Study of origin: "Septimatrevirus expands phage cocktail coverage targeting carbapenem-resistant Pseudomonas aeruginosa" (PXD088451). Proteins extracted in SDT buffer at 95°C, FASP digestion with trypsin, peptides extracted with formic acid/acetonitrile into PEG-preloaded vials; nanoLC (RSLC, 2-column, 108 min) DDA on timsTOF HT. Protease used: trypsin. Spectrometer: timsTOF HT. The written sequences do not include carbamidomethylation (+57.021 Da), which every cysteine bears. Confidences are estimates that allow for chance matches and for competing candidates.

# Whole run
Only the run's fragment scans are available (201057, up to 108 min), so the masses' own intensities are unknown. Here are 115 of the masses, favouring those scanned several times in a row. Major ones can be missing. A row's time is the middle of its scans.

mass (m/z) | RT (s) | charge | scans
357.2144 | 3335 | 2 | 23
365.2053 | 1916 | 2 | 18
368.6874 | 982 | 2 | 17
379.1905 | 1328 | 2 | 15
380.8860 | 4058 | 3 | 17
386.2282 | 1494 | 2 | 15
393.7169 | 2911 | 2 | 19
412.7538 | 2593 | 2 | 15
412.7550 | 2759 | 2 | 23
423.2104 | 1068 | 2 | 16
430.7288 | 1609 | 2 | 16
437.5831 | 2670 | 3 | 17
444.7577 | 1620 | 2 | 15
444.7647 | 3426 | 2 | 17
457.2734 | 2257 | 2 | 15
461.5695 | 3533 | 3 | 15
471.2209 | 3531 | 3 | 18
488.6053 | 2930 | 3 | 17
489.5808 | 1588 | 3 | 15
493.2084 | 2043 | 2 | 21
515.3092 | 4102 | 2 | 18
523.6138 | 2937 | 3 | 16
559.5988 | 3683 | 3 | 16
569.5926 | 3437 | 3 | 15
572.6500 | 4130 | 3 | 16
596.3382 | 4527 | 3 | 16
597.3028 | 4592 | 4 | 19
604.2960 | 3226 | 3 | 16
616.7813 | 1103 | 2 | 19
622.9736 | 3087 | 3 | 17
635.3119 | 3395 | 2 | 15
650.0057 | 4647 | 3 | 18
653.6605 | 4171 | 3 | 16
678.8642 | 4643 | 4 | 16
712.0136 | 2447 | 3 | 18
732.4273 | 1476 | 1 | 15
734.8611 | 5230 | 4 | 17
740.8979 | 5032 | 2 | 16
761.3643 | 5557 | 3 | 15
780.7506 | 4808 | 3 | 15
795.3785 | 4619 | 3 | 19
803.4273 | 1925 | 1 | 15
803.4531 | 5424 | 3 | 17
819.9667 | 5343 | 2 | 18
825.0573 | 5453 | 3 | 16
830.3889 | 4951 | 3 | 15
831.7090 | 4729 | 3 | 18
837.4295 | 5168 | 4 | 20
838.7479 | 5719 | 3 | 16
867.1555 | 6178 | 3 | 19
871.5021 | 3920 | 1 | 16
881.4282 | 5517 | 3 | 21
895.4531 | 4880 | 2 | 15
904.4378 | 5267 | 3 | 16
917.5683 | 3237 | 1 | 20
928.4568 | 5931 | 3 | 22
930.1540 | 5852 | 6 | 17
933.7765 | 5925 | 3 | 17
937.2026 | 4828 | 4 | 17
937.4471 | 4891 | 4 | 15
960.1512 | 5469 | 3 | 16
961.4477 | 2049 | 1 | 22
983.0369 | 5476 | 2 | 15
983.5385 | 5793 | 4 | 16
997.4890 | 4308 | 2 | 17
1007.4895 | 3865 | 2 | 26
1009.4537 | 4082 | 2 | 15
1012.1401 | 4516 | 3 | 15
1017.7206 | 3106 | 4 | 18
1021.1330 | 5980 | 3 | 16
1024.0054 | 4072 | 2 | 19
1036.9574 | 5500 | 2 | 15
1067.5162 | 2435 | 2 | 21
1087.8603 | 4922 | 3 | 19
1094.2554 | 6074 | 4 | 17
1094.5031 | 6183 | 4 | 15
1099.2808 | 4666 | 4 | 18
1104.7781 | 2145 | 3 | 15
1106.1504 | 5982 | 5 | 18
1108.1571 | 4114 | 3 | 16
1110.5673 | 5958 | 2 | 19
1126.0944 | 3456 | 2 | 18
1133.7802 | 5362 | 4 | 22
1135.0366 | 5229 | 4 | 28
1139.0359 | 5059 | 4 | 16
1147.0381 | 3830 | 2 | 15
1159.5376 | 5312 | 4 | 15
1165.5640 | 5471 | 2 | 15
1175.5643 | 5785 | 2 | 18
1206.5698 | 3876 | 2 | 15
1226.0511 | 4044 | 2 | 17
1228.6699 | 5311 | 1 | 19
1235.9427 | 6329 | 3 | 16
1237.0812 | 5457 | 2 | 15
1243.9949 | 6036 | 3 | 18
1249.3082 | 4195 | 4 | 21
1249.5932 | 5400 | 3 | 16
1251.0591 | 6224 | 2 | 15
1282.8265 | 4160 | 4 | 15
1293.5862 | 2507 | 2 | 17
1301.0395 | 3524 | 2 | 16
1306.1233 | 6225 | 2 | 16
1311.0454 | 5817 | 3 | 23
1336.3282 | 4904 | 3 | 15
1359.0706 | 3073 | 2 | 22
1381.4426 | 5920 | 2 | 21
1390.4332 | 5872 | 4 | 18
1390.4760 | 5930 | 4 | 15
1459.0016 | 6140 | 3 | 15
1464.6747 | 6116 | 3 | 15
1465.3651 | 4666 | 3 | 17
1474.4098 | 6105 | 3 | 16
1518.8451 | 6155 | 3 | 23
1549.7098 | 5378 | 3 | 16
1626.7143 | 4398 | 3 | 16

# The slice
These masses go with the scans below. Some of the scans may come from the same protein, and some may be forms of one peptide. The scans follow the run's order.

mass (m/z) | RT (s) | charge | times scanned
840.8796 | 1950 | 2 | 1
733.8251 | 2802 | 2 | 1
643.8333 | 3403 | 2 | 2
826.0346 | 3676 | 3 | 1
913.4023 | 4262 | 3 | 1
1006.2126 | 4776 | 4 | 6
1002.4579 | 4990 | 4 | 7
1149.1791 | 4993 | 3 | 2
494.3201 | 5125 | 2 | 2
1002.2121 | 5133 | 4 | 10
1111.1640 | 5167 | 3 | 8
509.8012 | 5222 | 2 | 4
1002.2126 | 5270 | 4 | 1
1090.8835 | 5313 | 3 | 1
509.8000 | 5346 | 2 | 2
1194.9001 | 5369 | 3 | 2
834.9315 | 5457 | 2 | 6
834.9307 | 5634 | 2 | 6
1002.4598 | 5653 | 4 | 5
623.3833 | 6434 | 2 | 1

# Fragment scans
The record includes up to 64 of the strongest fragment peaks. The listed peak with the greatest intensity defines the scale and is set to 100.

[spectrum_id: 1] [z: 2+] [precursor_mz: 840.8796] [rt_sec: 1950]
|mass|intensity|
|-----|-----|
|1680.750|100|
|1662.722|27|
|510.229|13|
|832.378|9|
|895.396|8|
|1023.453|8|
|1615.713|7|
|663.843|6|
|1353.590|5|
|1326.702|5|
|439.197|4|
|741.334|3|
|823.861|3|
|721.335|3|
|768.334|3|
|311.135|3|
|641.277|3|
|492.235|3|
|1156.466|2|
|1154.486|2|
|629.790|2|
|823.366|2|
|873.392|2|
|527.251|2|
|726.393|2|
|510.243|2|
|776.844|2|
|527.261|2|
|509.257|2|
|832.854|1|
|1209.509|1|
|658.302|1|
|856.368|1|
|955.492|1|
Candidate: QAQQAMQSSTQDMAR (confidence 99%)
Ion assignments: 721.335 -> y6 | 895.396 -> y8 +SS | 1023.453 -> y9 +Q | 1154.486 -> y10 +M | 1353.590 -> y12 +QA | 741.334 -> y13^2 +Q | 776.844 -> y14^2 +A | 527.261 -> b5 | 658.302 -> b6 +M | 873.392 -> b8 +QS | 311.135 -> b3-NH3 | 439.197 -> b4-NH3 | 510.229 -> b5-NH3 | 641.277 -> b6-NH3 | 768.334 -> b7-H2O | 856.368 -> b8-NH3 | 832.378 -> p-NH3^2 | 1680.750 -> p

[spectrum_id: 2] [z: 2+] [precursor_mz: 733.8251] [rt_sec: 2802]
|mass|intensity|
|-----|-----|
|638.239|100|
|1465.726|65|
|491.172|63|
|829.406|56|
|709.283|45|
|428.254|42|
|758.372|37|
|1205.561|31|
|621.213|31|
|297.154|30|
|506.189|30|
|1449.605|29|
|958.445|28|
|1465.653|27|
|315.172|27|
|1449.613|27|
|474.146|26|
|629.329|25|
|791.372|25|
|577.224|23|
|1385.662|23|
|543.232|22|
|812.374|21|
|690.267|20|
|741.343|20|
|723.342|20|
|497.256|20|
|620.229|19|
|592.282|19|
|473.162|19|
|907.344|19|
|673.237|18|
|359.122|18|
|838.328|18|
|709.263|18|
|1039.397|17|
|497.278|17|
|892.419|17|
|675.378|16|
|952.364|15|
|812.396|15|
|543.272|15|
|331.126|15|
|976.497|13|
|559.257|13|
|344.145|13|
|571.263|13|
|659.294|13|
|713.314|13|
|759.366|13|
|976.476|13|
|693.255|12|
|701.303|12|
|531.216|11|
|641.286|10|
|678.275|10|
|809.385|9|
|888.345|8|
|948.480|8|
Candidate: VSQISNEAFENDN (confidence 99%)
From: Phage protein (A0A6M4B7G0, Pseudomonas phage Epa15)
Ion assignments: 491.172 -> y4 | 638.239 -> y5 +F | 709.283 -> y6 +A | 838.328 -> y7 +E | 952.364 -> y8 +N | 1039.397 -> y9 +S | 315.172 -> b3 +VSQ | 428.254 -> b4 +I | 629.329 -> b6 +SN | 758.372 -> b7 +E | 829.406 -> b8 +A | 976.476 -> b9 +F | 473.162 -> y4-H2O | 474.146 -> y4-NH3 | 620.229 -> y5-H2O | 621.213 -> y5-NH3 | 297.154 -> b3-H2O | 497.278 -> b5-H2O | 741.343 -> b7-NH3 | 812.374 -> b8-NH3 | 948.480 -> a9 | 331.126 -> int SNE | 359.122 -> int END | 506.189 -> int FEND

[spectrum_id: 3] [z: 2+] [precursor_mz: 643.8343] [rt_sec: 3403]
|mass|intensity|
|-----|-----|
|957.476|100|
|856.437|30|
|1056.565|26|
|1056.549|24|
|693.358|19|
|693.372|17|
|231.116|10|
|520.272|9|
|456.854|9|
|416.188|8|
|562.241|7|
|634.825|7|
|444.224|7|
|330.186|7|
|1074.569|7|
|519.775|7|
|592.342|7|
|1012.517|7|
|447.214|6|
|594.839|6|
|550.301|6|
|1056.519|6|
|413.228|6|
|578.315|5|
Candidate: MVVTYNQYIR (confidence 99%)
From: Phage protein (A0A6M4B7G0, Pseudomonas phage Epa15)
Ion assignments: 693.372 -> y5 | 856.437 -> y6 +Y | 957.476 -> y7 +T | 1056.549 -> y8 +V | 578.315 -> y9^2 +V | 231.116 -> b2 +MV | 330.186 -> b3 +V | 519.775 -> y8-H2O^2 | 520.272 -> y8-NH3^2 | 413.228 -> b4-H2O | 634.825 -> p-H2O^2

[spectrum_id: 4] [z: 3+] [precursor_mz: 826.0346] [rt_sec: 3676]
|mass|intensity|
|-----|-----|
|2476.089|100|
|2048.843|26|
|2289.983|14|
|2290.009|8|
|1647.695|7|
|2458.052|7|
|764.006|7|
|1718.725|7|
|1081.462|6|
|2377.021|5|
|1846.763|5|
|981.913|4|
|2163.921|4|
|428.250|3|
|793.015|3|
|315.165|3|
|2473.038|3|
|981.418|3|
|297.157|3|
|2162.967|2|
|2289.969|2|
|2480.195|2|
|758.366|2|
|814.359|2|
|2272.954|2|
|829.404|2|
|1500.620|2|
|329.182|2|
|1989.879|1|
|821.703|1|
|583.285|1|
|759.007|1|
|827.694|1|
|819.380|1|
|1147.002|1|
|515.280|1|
Compared with scan 2, the neutral mass is about 1009.45 Da heavier. Recurring here: scan 2's b3, b4, b7 and b8. Shifted by that mass: that scan's y4 to 1500.620 (y12 here), y5 to 1647.695 (y13 here), y6 to 1718.725 (y14 here), y9 to 2048.843 (y17 here).
Candidate: VSQISNEAFENDNHQFEFHPS (confidence 90%)
From: Phage protein (A0A6M4B7G0, Pseudomonas phage Epa15)
Ion assignments: 1500.620 -> y12 | 1647.695 -> y13 +F | 1718.725 -> y14 +A | 981.418 -> y16^2 +NE | 2048.843 -> y17 +S | 1081.462 -> y18^2 +I | 2289.983 -> y19 +Q | 2377.021 -> y20 +S | 793.015 -> y20^3 | 315.165 -> b3 +VSQ | 428.250 -> b4 +I | 515.280 -> b5 +S | 758.366 -> b7 +NE | 829.404 -> b8 +A | 1989.879 -> b17 | 2272.954 -> y19-NH3 | 297.157 -> b3-H2O | 2476.089 -> p | 329.182 -> int SQI | 981.913 -> y16^2 M+1

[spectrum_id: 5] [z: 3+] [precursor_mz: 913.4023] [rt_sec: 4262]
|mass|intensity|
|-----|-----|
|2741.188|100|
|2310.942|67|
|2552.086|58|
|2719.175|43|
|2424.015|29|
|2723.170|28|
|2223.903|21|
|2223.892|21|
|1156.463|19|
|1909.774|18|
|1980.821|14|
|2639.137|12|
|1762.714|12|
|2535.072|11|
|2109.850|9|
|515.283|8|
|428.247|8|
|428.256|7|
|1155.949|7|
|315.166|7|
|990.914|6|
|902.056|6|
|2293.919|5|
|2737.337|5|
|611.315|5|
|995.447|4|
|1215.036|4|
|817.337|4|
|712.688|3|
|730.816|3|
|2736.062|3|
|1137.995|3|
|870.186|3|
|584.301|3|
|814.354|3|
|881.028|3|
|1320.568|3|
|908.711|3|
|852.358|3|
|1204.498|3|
Against scan 4, this peptide measures about 262.10 Da heavier. Recurring here: that scan's b3, b4 and b5. Moved by the same mass: that scan's y12 to 1762.714 (y14 here), y13 to 1909.774 (y15 here), y14 to 1980.821 (y16 here), y17 to 2310.942 (y19 here), y19 to 2552.086 (y21 here).
Candidate: VSQISNEAFENDNHQFEFHPSFD (confidence 99%)
From: Phage protein (A0A6M4B7G0, Pseudomonas phage Epa15)
Ion assignments: 817.337 -> y13^2 | 1762.714 -> y14 +E | 1909.774 -> y15 +F | 1980.821 -> y16 +A | 990.914 -> y16^2 | 2109.850 -> y17 +E | 2223.903 -> y18 +N | 2310.942 -> y19 +S | 2424.015 -> y20 +I | 2552.086 -> y21 +Q | 2639.137 -> y22 +S | 315.166 -> b3 +VSQ | 428.247 -> b4 +I | 515.283 -> b5 +S | 995.447 -> b17^2 | 2293.919 -> y19-NH3 | 2535.072 -> y21-NH3 | 611.315 -> b6-H2O

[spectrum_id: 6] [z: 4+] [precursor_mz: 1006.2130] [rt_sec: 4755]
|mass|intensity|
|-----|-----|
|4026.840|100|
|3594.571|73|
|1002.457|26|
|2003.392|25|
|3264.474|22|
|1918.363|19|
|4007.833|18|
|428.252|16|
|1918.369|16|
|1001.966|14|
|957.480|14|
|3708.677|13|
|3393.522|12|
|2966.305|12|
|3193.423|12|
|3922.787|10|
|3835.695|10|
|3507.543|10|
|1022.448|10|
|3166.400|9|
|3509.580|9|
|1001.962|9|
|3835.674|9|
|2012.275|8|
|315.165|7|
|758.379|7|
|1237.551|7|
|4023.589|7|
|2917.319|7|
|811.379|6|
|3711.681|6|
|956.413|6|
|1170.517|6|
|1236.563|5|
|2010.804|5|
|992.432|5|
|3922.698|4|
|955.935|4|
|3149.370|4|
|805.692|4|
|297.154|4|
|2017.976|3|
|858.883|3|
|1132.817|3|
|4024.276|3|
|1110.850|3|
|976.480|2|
Compared with scan 5, this peptide measures about 1283.64 Da heavier. The peaks in common include scan 5's b3 and b4. Moved by the same mass: scan 5's y15 to 3193.423 (y25 here), y16 to 3264.474 (y26 here), y17 to 3393.522 (y27 here), y18 to 3507.543 (y28 here), y19 to 3594.571 (y29 here).
Candidate: VSQISNEAFENDNHQFEFHPSFDM(ox)VVTYNQYIR (confidence 90%)
From: Phage protein (A0A6M4B7G0, Pseudomonas phage Epa15)
Ion assignments: 957.480 -> y7 | 2917.319 -> y23 | 3193.423 -> y25 +FE | 3264.474 -> y26 +A | 3393.522 -> y27 +E | 3507.543 -> y28 +N | 3594.571 -> y29 +S | 1236.563 -> y30^3 +I | 3835.695 -> y31 +Q | 1918.363 -> y31^2 | 3922.698 -> y32 +S | 315.165 -> b3 +VSQ | 428.252 -> b4 +I | 758.379 -> b7 +SNE | 976.480 -> b9 +AF | 956.413 -> b24^3 | 2966.305 -> b25 +V | 1022.448 -> b26^3 +V | 3166.400 -> b27 +T | 297.154 -> b3-H2O | 3149.370 -> b27-NH3 | 1001.962 -> p-NH3^4

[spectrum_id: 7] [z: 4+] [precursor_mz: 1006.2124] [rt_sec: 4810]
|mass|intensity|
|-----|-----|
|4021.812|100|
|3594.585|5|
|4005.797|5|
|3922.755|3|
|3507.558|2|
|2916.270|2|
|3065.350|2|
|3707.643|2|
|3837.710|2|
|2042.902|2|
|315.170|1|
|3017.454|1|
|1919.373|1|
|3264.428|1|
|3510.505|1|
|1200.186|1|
The same precursor as scan 6. Shared peaks include scan 6's b3, y26, y28, y29 and y32.
Candidate: VSQISNEAFENDNHQFEFHPSFDM(ox)VVTYNQYIR (confidence 60%) / something unlisted (confidence 40%)
From: Phage protein (A0A6M4B7G0, Pseudomonas phage Epa15), if the peptide is right
Ion assignments: 3264.428 -> y26 | 3507.558 -> y28 +NE | 3594.585 -> y29 +S | 3707.643 -> y30 +I | 3922.755 -> y32 +SQ | 315.170 -> b3 +VSQ | 3065.350 -> b26 | 4021.812 -> p

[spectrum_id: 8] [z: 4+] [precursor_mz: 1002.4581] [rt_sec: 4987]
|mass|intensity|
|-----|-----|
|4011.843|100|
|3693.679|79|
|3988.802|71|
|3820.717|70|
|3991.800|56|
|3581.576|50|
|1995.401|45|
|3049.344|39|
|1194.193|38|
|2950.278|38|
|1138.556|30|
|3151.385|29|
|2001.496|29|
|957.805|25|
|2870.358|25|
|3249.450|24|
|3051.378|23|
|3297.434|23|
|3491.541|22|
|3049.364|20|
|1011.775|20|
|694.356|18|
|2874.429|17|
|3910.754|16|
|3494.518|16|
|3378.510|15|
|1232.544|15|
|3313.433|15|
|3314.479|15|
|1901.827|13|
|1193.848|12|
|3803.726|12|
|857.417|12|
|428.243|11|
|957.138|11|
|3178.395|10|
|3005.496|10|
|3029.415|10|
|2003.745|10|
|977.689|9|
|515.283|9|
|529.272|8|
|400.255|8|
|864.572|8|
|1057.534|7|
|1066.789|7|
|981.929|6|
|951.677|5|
Candidate: VSQISNEAFENDNHQFEFHPSFDMVVTYNQYIR(cit) (confidence 40%) / VSQISNEAFENDNHQFEFHPSFDMVVTYN(deam)QYIR (confidence 25%) / VSQISNEAFENDNHQFEFHPSFDMVVTYNQ(deam)YIR (confidence 5%) / something unlisted (confidence 30%)
From: Phage protein (A0A6M4B7G0, Pseudomonas phage Epa15), if the peptide is right
Ion assignments, taking the likeliest candidate: 694.356 -> y5 | 857.417 -> y6 +Y | 1057.534 -> y8 +VT | 529.272 -> y8^2 | 3178.395 -> y25 | 3249.450 -> y26 +A | 3378.510 -> y27 +E | 1193.848 -> y29^3 +SN | 3820.717 -> y31 +QI | 977.689 -> y32^4 +S | 428.243 -> b4 | 515.283 -> b5 +S | 2950.278 -> b25 | 3049.344 -> b26 +V | 3313.433 -> b28 +TY | 3803.726 -> y31-NH3 | 1901.827 -> y31-H2O^2 | 400.255 -> a4 | 1194.193 -> y29^3 M+1

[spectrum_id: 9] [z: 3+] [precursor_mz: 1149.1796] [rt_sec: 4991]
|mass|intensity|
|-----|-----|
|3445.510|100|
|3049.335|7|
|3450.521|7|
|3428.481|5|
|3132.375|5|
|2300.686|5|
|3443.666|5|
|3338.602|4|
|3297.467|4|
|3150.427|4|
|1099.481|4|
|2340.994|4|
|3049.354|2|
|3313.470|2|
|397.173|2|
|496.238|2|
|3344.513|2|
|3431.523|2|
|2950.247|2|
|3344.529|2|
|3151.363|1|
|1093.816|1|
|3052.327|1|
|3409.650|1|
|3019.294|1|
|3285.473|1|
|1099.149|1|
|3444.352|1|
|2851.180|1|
Candidate: VSQISNEAFENDNHQFEFHPSFDMVVTYN (confidence 60%) / something unlisted (confidence 40%)
From: Phage protein (A0A6M4B7G0, Pseudomonas phage Epa15), if the peptide is right
Ion assignments: 397.173 -> y3 +TYN | 496.238 -> y4 +V | 2340.994 -> y19 | 2851.180 -> b24 | 2950.247 -> b25 +V | 3049.335 -> b26 +V | 3150.427 -> b27 +T | 3313.470 -> b28 +Y | 3132.375 -> b27-H2O | 3445.510 -> p

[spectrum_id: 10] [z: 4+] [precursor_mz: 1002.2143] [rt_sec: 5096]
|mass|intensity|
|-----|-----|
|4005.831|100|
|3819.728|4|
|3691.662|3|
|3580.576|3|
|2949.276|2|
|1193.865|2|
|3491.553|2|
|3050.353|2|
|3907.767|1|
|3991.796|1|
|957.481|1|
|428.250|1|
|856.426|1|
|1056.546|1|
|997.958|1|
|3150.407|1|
Relative to scan 6, this peptide measures about 15.99 Da lighter. The peaks in common include that scan's b4 and y7. Moved by the same mass: scan 6's b27 to 3150.407, y28 to 3491.553, y31 to 3819.728.
Candidate: VSQISNEAFENDNHQFEFHPSFDMVVTYNQYIR (confidence 60%) / something unlisted (confidence 40%)
From: Phage protein (A0A6M4B7G0, Pseudomonas phage Epa15), if the peptide is right
Ion assignments: 856.426 -> y6 | 957.481 -> y7 +T | 1056.546 -> y8 +V | 3491.553 -> y28 | 3691.662 -> y30 +IS | 3819.728 -> y31 +Q | 428.250 -> b4 | 3150.407 -> b27 | 997.958 -> p-NH3^4 | 4005.831 -> p

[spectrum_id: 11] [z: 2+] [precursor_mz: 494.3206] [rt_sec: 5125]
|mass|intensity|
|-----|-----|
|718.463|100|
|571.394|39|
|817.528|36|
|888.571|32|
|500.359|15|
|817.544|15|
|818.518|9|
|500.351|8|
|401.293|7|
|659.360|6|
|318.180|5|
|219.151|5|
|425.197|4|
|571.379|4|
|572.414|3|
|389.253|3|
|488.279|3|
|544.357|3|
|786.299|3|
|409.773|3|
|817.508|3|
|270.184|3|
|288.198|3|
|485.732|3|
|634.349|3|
Candidate: VAVFAVLLR (confidence 99%)
Ion assignments: 288.198 -> y2 +LR | 401.293 -> y3 +L | 500.359 -> y4 +V | 571.394 -> y5 +A | 718.463 -> y6 +F | 817.528 -> y7 +V | 888.571 -> y8 +A | 270.184 -> b3 +VAV | 488.279 -> b5 +FA | 318.180 -> int AVF

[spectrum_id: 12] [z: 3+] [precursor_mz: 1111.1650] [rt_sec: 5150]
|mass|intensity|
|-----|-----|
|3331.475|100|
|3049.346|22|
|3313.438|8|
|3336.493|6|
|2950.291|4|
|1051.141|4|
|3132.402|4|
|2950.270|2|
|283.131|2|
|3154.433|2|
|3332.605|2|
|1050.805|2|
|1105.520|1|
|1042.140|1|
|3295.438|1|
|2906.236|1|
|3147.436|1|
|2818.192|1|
Candidate: VSQISNEAFENDNHQFEFHPSFDMVVTY (confidence 60%) / something unlisted (confidence 40%)
From: Phage protein (A0A6M4B7G0, Pseudomonas phage Epa15), if the peptide is right
Ion assignments: 283.131 -> y2 +TY | 1105.520 -> b10 | 2950.270 -> b25 | 3049.346 -> b26 +V | 3132.402 -> b27-H2O | 3331.475 -> p

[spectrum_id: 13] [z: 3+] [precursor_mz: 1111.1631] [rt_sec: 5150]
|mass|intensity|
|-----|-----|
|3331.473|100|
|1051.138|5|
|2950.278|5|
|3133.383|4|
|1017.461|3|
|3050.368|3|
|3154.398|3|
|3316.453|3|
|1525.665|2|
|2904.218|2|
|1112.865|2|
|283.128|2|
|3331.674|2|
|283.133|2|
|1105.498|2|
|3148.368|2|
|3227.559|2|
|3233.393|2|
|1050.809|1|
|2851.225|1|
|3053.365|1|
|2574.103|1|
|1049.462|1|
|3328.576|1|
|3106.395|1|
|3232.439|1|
Candidate: VSQISNEAFENDNHQFEFHPSFDMVVTY (confidence 90%)
From: Phage protein (A0A6M4B7G0, Pseudomonas phage Epa15)
Ion assignments: 283.128 -> y2 +TY | 2574.103 -> y21 | 2904.218 -> y24 +SNE | 2851.225 -> b24 | 2950.278 -> b25 +V | 3133.383 -> b27-NH3 | 3331.473 -> p

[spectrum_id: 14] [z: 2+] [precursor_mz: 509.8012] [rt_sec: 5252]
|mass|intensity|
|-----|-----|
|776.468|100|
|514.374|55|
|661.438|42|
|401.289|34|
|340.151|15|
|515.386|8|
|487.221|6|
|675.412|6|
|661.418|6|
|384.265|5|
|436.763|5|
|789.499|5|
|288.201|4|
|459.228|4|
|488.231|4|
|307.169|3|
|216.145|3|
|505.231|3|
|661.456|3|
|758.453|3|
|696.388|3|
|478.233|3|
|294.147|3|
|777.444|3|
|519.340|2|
Candidate: ELDFLILR (confidence 99%)
From: Phage protein (A0A6M4B7G0, Pseudomonas phage Epa15)
Ion assignments: 288.201 -> y2 +LR | 401.289 -> y3 +I | 514.374 -> y4 +L | 661.438 -> y5 +F | 776.468 -> y6 +D | 505.231 -> b4 | 384.265 -> y3-NH3 | 758.453 -> y6-H2O | 436.763 -> y7-NH3^2 | 340.151 -> b3-H2O | 487.221 -> b4-H2O

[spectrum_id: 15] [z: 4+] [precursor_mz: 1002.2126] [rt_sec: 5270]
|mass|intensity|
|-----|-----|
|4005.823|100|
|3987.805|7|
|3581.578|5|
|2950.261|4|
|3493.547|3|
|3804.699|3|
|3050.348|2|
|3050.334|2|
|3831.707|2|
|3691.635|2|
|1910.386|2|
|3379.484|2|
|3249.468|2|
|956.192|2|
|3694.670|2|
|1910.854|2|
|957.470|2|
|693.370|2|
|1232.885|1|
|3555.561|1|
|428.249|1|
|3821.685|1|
Against scan 6, this peptide measures about 16.00 Da lighter. The peaks in common include that scan's b4 and y7. Moved by the same mass, divided by the ion's charge: scan 6's b25 to 2950.261, y31^2 to 1910.386.
Candidate: VSQISNEAFENDNHQFEFHPSFDMVVTYNQYIR (confidence 90%)
From: Phage protein (A0A6M4B7G0, Pseudomonas phage Epa15)
Ion assignments: 693.370 -> y5 | 957.470 -> y7 +TY | 3691.635 -> y30 | 1910.386 -> y31^2 +Q | 428.249 -> b4 | 2950.261 -> b25 | 3555.561 -> b30 | 3831.707 -> b32 +YI | 4005.823 -> p

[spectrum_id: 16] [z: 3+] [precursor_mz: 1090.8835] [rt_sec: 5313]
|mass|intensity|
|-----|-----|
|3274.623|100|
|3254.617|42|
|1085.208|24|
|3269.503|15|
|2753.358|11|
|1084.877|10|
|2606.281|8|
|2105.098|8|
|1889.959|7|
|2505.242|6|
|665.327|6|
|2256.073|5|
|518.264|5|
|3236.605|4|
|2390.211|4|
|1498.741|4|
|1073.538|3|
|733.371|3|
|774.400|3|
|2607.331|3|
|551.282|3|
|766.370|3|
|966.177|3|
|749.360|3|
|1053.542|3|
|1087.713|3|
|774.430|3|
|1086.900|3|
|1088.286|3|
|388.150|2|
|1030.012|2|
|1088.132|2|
Candidate: QFELFTN(deam)GEVSKPLQSGLDYELQTEAGIR (confidence 80%) / something unlisted (confidence 20%)
Ion assignments: 774.400 -> y7 | 1889.959 -> y17 | 2105.098 -> y19 +SK | 2390.211 -> y22 +GEV | 2505.242 -> y23 +N(deam) | 2606.281 -> y24 +T | 2753.358 -> y25 +F | 518.264 -> b4 | 665.327 -> b5 +F | 766.370 -> b6 +T | 388.150 -> b3-NH3 | 1084.877 -> p-H2O^3 | 1085.208 -> p-NH3^3

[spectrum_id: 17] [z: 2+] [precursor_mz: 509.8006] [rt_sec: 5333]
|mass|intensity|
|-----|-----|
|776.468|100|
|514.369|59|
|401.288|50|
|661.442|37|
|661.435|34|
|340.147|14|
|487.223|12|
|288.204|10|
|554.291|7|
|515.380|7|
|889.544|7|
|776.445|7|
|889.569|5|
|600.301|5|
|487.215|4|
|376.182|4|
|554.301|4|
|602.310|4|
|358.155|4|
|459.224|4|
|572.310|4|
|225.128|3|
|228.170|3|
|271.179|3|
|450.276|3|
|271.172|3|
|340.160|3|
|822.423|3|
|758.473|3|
The same precursor as scan 14. Recurring here: scan 14's y2, y3, y4, y5 and y6.
Candidate: ELDFLILR (confidence 99%)
From: Phage protein (A0A6M4B7G0, Pseudomonas phage Epa15)
Ion assignments: 288.204 -> y2 +LR | 401.288 -> y3 +I | 514.369 -> y4 +L | 661.442 -> y5 +F | 776.468 -> y6 +D | 889.544 -> y7 +L | 271.179 -> y2-NH3 | 340.147 -> b3-H2O | 487.215 -> b4-H2O | 600.301 -> b5-H2O

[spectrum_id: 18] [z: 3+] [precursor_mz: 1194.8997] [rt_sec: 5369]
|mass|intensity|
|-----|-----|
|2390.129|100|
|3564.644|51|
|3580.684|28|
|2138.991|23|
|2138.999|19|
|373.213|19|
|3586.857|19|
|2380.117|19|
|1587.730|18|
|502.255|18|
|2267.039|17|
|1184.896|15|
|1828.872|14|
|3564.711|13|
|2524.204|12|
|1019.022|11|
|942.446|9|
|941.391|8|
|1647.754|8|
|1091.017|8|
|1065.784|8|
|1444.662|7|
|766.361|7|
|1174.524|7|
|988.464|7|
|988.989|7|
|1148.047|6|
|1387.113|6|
Candidate: LFANYSESFGSLQYFQLGQGGSGNDTAAGLEPEK (confidence 90%)
Ion assignments: 373.213 -> y3 +PEK | 502.255 -> y4 +E | 1587.730 -> y17 | 1828.872 -> y19 +QL | 988.464 -> y20^2 +F | 2138.999 -> y21 +Y | 2267.039 -> y22 +Q | 2380.117 -> y23 +L | 2524.204 -> y25 +GS | 1444.662 -> b13

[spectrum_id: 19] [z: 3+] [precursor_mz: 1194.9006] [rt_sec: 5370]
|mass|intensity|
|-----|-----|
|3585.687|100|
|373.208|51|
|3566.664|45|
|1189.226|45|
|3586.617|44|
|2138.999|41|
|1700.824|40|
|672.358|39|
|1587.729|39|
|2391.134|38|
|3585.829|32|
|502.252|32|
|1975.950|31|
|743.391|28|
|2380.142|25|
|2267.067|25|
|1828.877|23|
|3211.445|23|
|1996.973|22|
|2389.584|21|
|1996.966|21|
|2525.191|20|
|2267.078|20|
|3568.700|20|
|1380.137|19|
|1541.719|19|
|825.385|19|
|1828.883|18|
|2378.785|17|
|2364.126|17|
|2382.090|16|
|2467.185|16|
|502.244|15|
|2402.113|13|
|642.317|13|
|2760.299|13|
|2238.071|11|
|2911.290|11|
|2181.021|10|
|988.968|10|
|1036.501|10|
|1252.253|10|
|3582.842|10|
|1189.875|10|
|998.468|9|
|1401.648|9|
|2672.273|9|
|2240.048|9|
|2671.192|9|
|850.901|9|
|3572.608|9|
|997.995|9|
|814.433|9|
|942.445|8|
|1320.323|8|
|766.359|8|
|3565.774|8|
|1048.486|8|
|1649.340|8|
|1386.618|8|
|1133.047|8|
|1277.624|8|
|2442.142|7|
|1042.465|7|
Same precursor as scan 18 and at about the same time. Recurring here: scan 18's y3, y4, y17, y19, y21, y22 and y23.
Candidate: LFANYSESFGSLQYFQLGQGGSGNDTAAGLEPEK (confidence 99%)
Ion assignments: 373.208 -> y3 +PEK | 502.252 -> y4 +E | 672.358 -> y6 +GL | 743.391 -> y7 +A | 814.433 -> y8 +A | 1587.729 -> y17 | 1700.824 -> y18 +L | 850.901 -> y18^2 | 1828.877 -> y19 +Q | 1975.950 -> y20 +F | 2138.999 -> y21 +Y | 2267.067 -> y22 +Q | 2380.142 -> y23 +L | 2467.185 -> y24 +S | 825.385 -> b7 | 2181.021 -> b19 | 2238.071 -> b20 +G | 2382.090 -> b22 +GS | 2911.290 -> b28 | 1042.465 -> b9-NH3 | 2364.126 -> b22-H2O | 1189.226 -> p-NH3^3

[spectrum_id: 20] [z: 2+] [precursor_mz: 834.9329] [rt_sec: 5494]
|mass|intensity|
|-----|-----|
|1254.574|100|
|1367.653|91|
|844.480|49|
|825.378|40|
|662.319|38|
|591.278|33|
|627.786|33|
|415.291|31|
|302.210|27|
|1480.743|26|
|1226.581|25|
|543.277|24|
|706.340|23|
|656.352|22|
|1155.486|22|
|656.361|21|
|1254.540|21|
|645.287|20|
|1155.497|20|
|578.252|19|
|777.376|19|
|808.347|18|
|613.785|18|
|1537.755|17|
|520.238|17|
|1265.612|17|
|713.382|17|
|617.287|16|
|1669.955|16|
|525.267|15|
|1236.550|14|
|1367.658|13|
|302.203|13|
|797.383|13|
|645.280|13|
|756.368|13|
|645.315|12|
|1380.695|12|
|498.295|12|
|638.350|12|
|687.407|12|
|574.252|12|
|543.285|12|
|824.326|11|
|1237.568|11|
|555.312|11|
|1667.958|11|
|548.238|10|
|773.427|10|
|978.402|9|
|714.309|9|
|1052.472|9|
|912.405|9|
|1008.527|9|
Candidate: LYENAAYSADGVLIGI (confidence 99%)
From: Phage protein (A0A6M4B7G0, Pseudomonas phage Epa15)
Ion assignments: 302.210 -> y3 +IGI | 415.291 -> y4 +L | 844.480 -> y9 | 520.238 -> b4 | 591.278 -> b5 +A | 662.319 -> b6 +A | 825.378 -> b7 +Y | 912.405 -> b8 +S | 1155.497 -> b11 +ADG | 1254.574 -> b12 +V | 1367.653 -> b13 +L | 1480.743 -> b14 +I | 1537.755 -> b15 +G | 574.252 -> b5-NH3 | 645.287 -> b6-NH3 | 808.347 -> b7-NH3 | 1236.550 -> b12-H2O | 797.383 -> a7

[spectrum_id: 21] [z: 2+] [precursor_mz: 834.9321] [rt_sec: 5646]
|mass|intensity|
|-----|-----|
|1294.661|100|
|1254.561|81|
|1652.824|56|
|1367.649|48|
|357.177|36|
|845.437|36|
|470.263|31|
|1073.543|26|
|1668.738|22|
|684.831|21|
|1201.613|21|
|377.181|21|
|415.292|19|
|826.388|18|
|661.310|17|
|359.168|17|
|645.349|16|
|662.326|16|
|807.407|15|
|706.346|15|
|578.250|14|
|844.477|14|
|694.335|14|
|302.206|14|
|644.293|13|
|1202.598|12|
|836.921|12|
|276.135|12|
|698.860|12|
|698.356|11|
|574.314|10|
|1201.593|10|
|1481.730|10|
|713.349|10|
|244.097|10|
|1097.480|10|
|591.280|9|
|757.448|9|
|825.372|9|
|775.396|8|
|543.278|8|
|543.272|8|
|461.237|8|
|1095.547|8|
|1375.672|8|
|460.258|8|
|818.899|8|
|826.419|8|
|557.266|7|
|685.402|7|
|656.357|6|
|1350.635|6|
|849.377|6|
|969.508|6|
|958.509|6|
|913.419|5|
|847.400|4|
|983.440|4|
Same precursor as scan 20, but 3 min later. The peaks in common include that scan's b5, b6, b7, b12, b13, y3, y4 and y9.
Candidate: LYENAAYSADGVLIGI (confidence 90%)
From: Phage protein (A0A6M4B7G0, Pseudomonas phage Epa15)
Ion assignments: 302.206 -> y3 +IGI | 415.292 -> y4 +L | 757.448 -> y8 | 844.477 -> y9 +S | 591.280 -> b5 | 662.326 -> b6 +A | 825.372 -> b7 +Y | 983.440 -> b9 +SA | 1254.561 -> b12 +DGV | 1367.649 -> b13 +L | 1375.672 -> y14-NH3 | 644.293 -> b6-H2O | 1350.635 -> b13-NH3 | 826.419 -> p-NH3^2

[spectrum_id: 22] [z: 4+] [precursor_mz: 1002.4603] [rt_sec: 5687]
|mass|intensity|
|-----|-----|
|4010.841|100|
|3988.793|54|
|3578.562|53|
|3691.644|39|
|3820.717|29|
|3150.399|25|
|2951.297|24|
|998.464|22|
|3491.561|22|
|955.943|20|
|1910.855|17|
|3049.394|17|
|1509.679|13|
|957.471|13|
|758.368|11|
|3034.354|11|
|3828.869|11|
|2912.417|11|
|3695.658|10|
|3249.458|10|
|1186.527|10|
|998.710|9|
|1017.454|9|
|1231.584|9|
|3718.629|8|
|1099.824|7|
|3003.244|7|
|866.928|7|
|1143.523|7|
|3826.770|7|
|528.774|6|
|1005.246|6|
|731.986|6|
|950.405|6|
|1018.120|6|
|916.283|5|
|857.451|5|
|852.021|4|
Candidate: VSQISNEAFENDN(deam)HQFEFHPSFDMVVTYNQYIR (confidence 10%) / VSQISNEAFEN(deam)DNHQFEFHPSFDMVVTYNQYIR (confidence 10%) / VSQISNEAFENDNHQFEFHPSFDMVVTYNQYIR isolated at M+1 (confidence 5%) / something unlisted (confidence 75%)
From: Phage protein (A0A6M4B7G0, Pseudomonas phage Epa15), if the peptide is right
Ion assignments, taking the likeliest candidate: 957.471 -> y7 | 528.774 -> y8^2 +V | 866.928 -> y14^2 | 3249.458 -> y26 | 3820.717 -> y31 | 1910.855 -> y31^2 | 758.368 -> b7 | 1186.527 -> b20^2 | 2951.297 -> b25 | 1017.454 -> b26^3 +V | 1143.523 -> b29^3 +TYN

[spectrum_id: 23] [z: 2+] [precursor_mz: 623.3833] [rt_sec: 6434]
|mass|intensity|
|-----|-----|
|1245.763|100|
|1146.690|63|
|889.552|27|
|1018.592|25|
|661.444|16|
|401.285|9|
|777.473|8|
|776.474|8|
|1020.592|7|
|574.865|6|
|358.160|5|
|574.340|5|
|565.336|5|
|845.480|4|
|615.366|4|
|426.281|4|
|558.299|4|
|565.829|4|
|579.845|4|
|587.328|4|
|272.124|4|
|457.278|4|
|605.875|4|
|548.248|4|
Compared with scan 14, the neutral mass is about 227.16 Da heavier. Recurring here: that scan's y3, y5 and y6.
Candidate: VKELDFLILR (confidence 99%)
From: Phage protein (A0A6M4B7G0, Pseudomonas phage Epa15)
Ion assignments: 401.285 -> y3 +ILR | 661.444 -> y5 +FL | 776.474 -> y6 +D | 889.552 -> y7 +L | 1018.592 -> y8 +E | 1146.690 -> y9 +K | 845.480 -> b7 | 565.336 -> y9-NH3^2 | 1245.763 -> p | 358.160 -> int ELD

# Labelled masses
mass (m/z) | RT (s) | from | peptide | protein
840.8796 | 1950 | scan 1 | QAQQAMQSSTQDMAR | -
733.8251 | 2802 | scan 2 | VSQISNEAFENDN | Phage protein (A0A6M4B7G0)
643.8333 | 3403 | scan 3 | MVVTYNQYIR | Phage protein (A0A6M4B7G0)
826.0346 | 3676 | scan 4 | VSQISNEAFENDNHQFEFHPS | Phage protein (A0A6M4B7G0)
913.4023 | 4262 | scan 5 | VSQISNEAFENDNHQFEFHPSFD | Phage protein (A0A6M4B7G0)
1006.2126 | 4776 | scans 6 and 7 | VSQISNEAFENDNHQFEFHPSFDM(ox)VVTYNQYIR | Phage protein (A0A6M4B7G0)
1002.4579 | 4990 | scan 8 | VSQISNEAFENDNHQFEFHPSFDMVVTYNQYIR(cit) (only a guess) | Phage protein (A0A6M4B7G0), if the peptide is right
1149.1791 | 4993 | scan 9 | VSQISNEAFENDNHQFEFHPSFDMVVTYN (uncertain) | Phage protein (A0A6M4B7G0), if the peptide is right
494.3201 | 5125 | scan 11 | VAVFAVLLR | -
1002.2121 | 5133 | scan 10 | VSQISNEAFENDNHQFEFHPSFDMVVTYNQYIR (uncertain) | Phage protein (A0A6M4B7G0), if the peptide is right
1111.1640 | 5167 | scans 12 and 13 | VSQISNEAFENDNHQFEFHPSFDMVVTY | Phage protein (A0A6M4B7G0)
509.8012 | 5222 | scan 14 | ELDFLILR | Phage protein (A0A6M4B7G0)
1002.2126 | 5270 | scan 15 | VSQISNEAFENDNHQFEFHPSFDMVVTYNQYIR | Phage protein (A0A6M4B7G0)
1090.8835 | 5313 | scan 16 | QFELFTN(deam)GEVSKPLQSGLDYELQTEAGIR (uncertain) | -
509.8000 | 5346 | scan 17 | ELDFLILR | Phage protein (A0A6M4B7G0)
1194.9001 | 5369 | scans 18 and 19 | LFANYSESFGSLQYFQLGQGGSGNDTAAGLEPEK | -
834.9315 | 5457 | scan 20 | LYENAAYSADGVLIGI | Phage protein (A0A6M4B7G0)
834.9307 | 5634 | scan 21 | LYENAAYSADGVLIGI | Phage protein (A0A6M4B7G0)
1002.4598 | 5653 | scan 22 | VSQISNEAFENDN(deam)HQFEFHPSFDMVVTYNQYIR (only a guess) | Phage protein (A0A6M4B7G0), if the peptide is right
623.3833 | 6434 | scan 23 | VKELDFLILR | Phage protein (A0A6M4B7G0)

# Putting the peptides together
- Scans 2, 3, 4, 5, 6, 13, 14, 15, 17, 20, 21 and 23: 9 peptides of Phage protein (A0A6M4B7G0, Pseudomonas phage Epa15). These scans cover residues 125-183 of its 183 residues. Scans 7, 8, 9, 10, 12 and 22 may belong here too.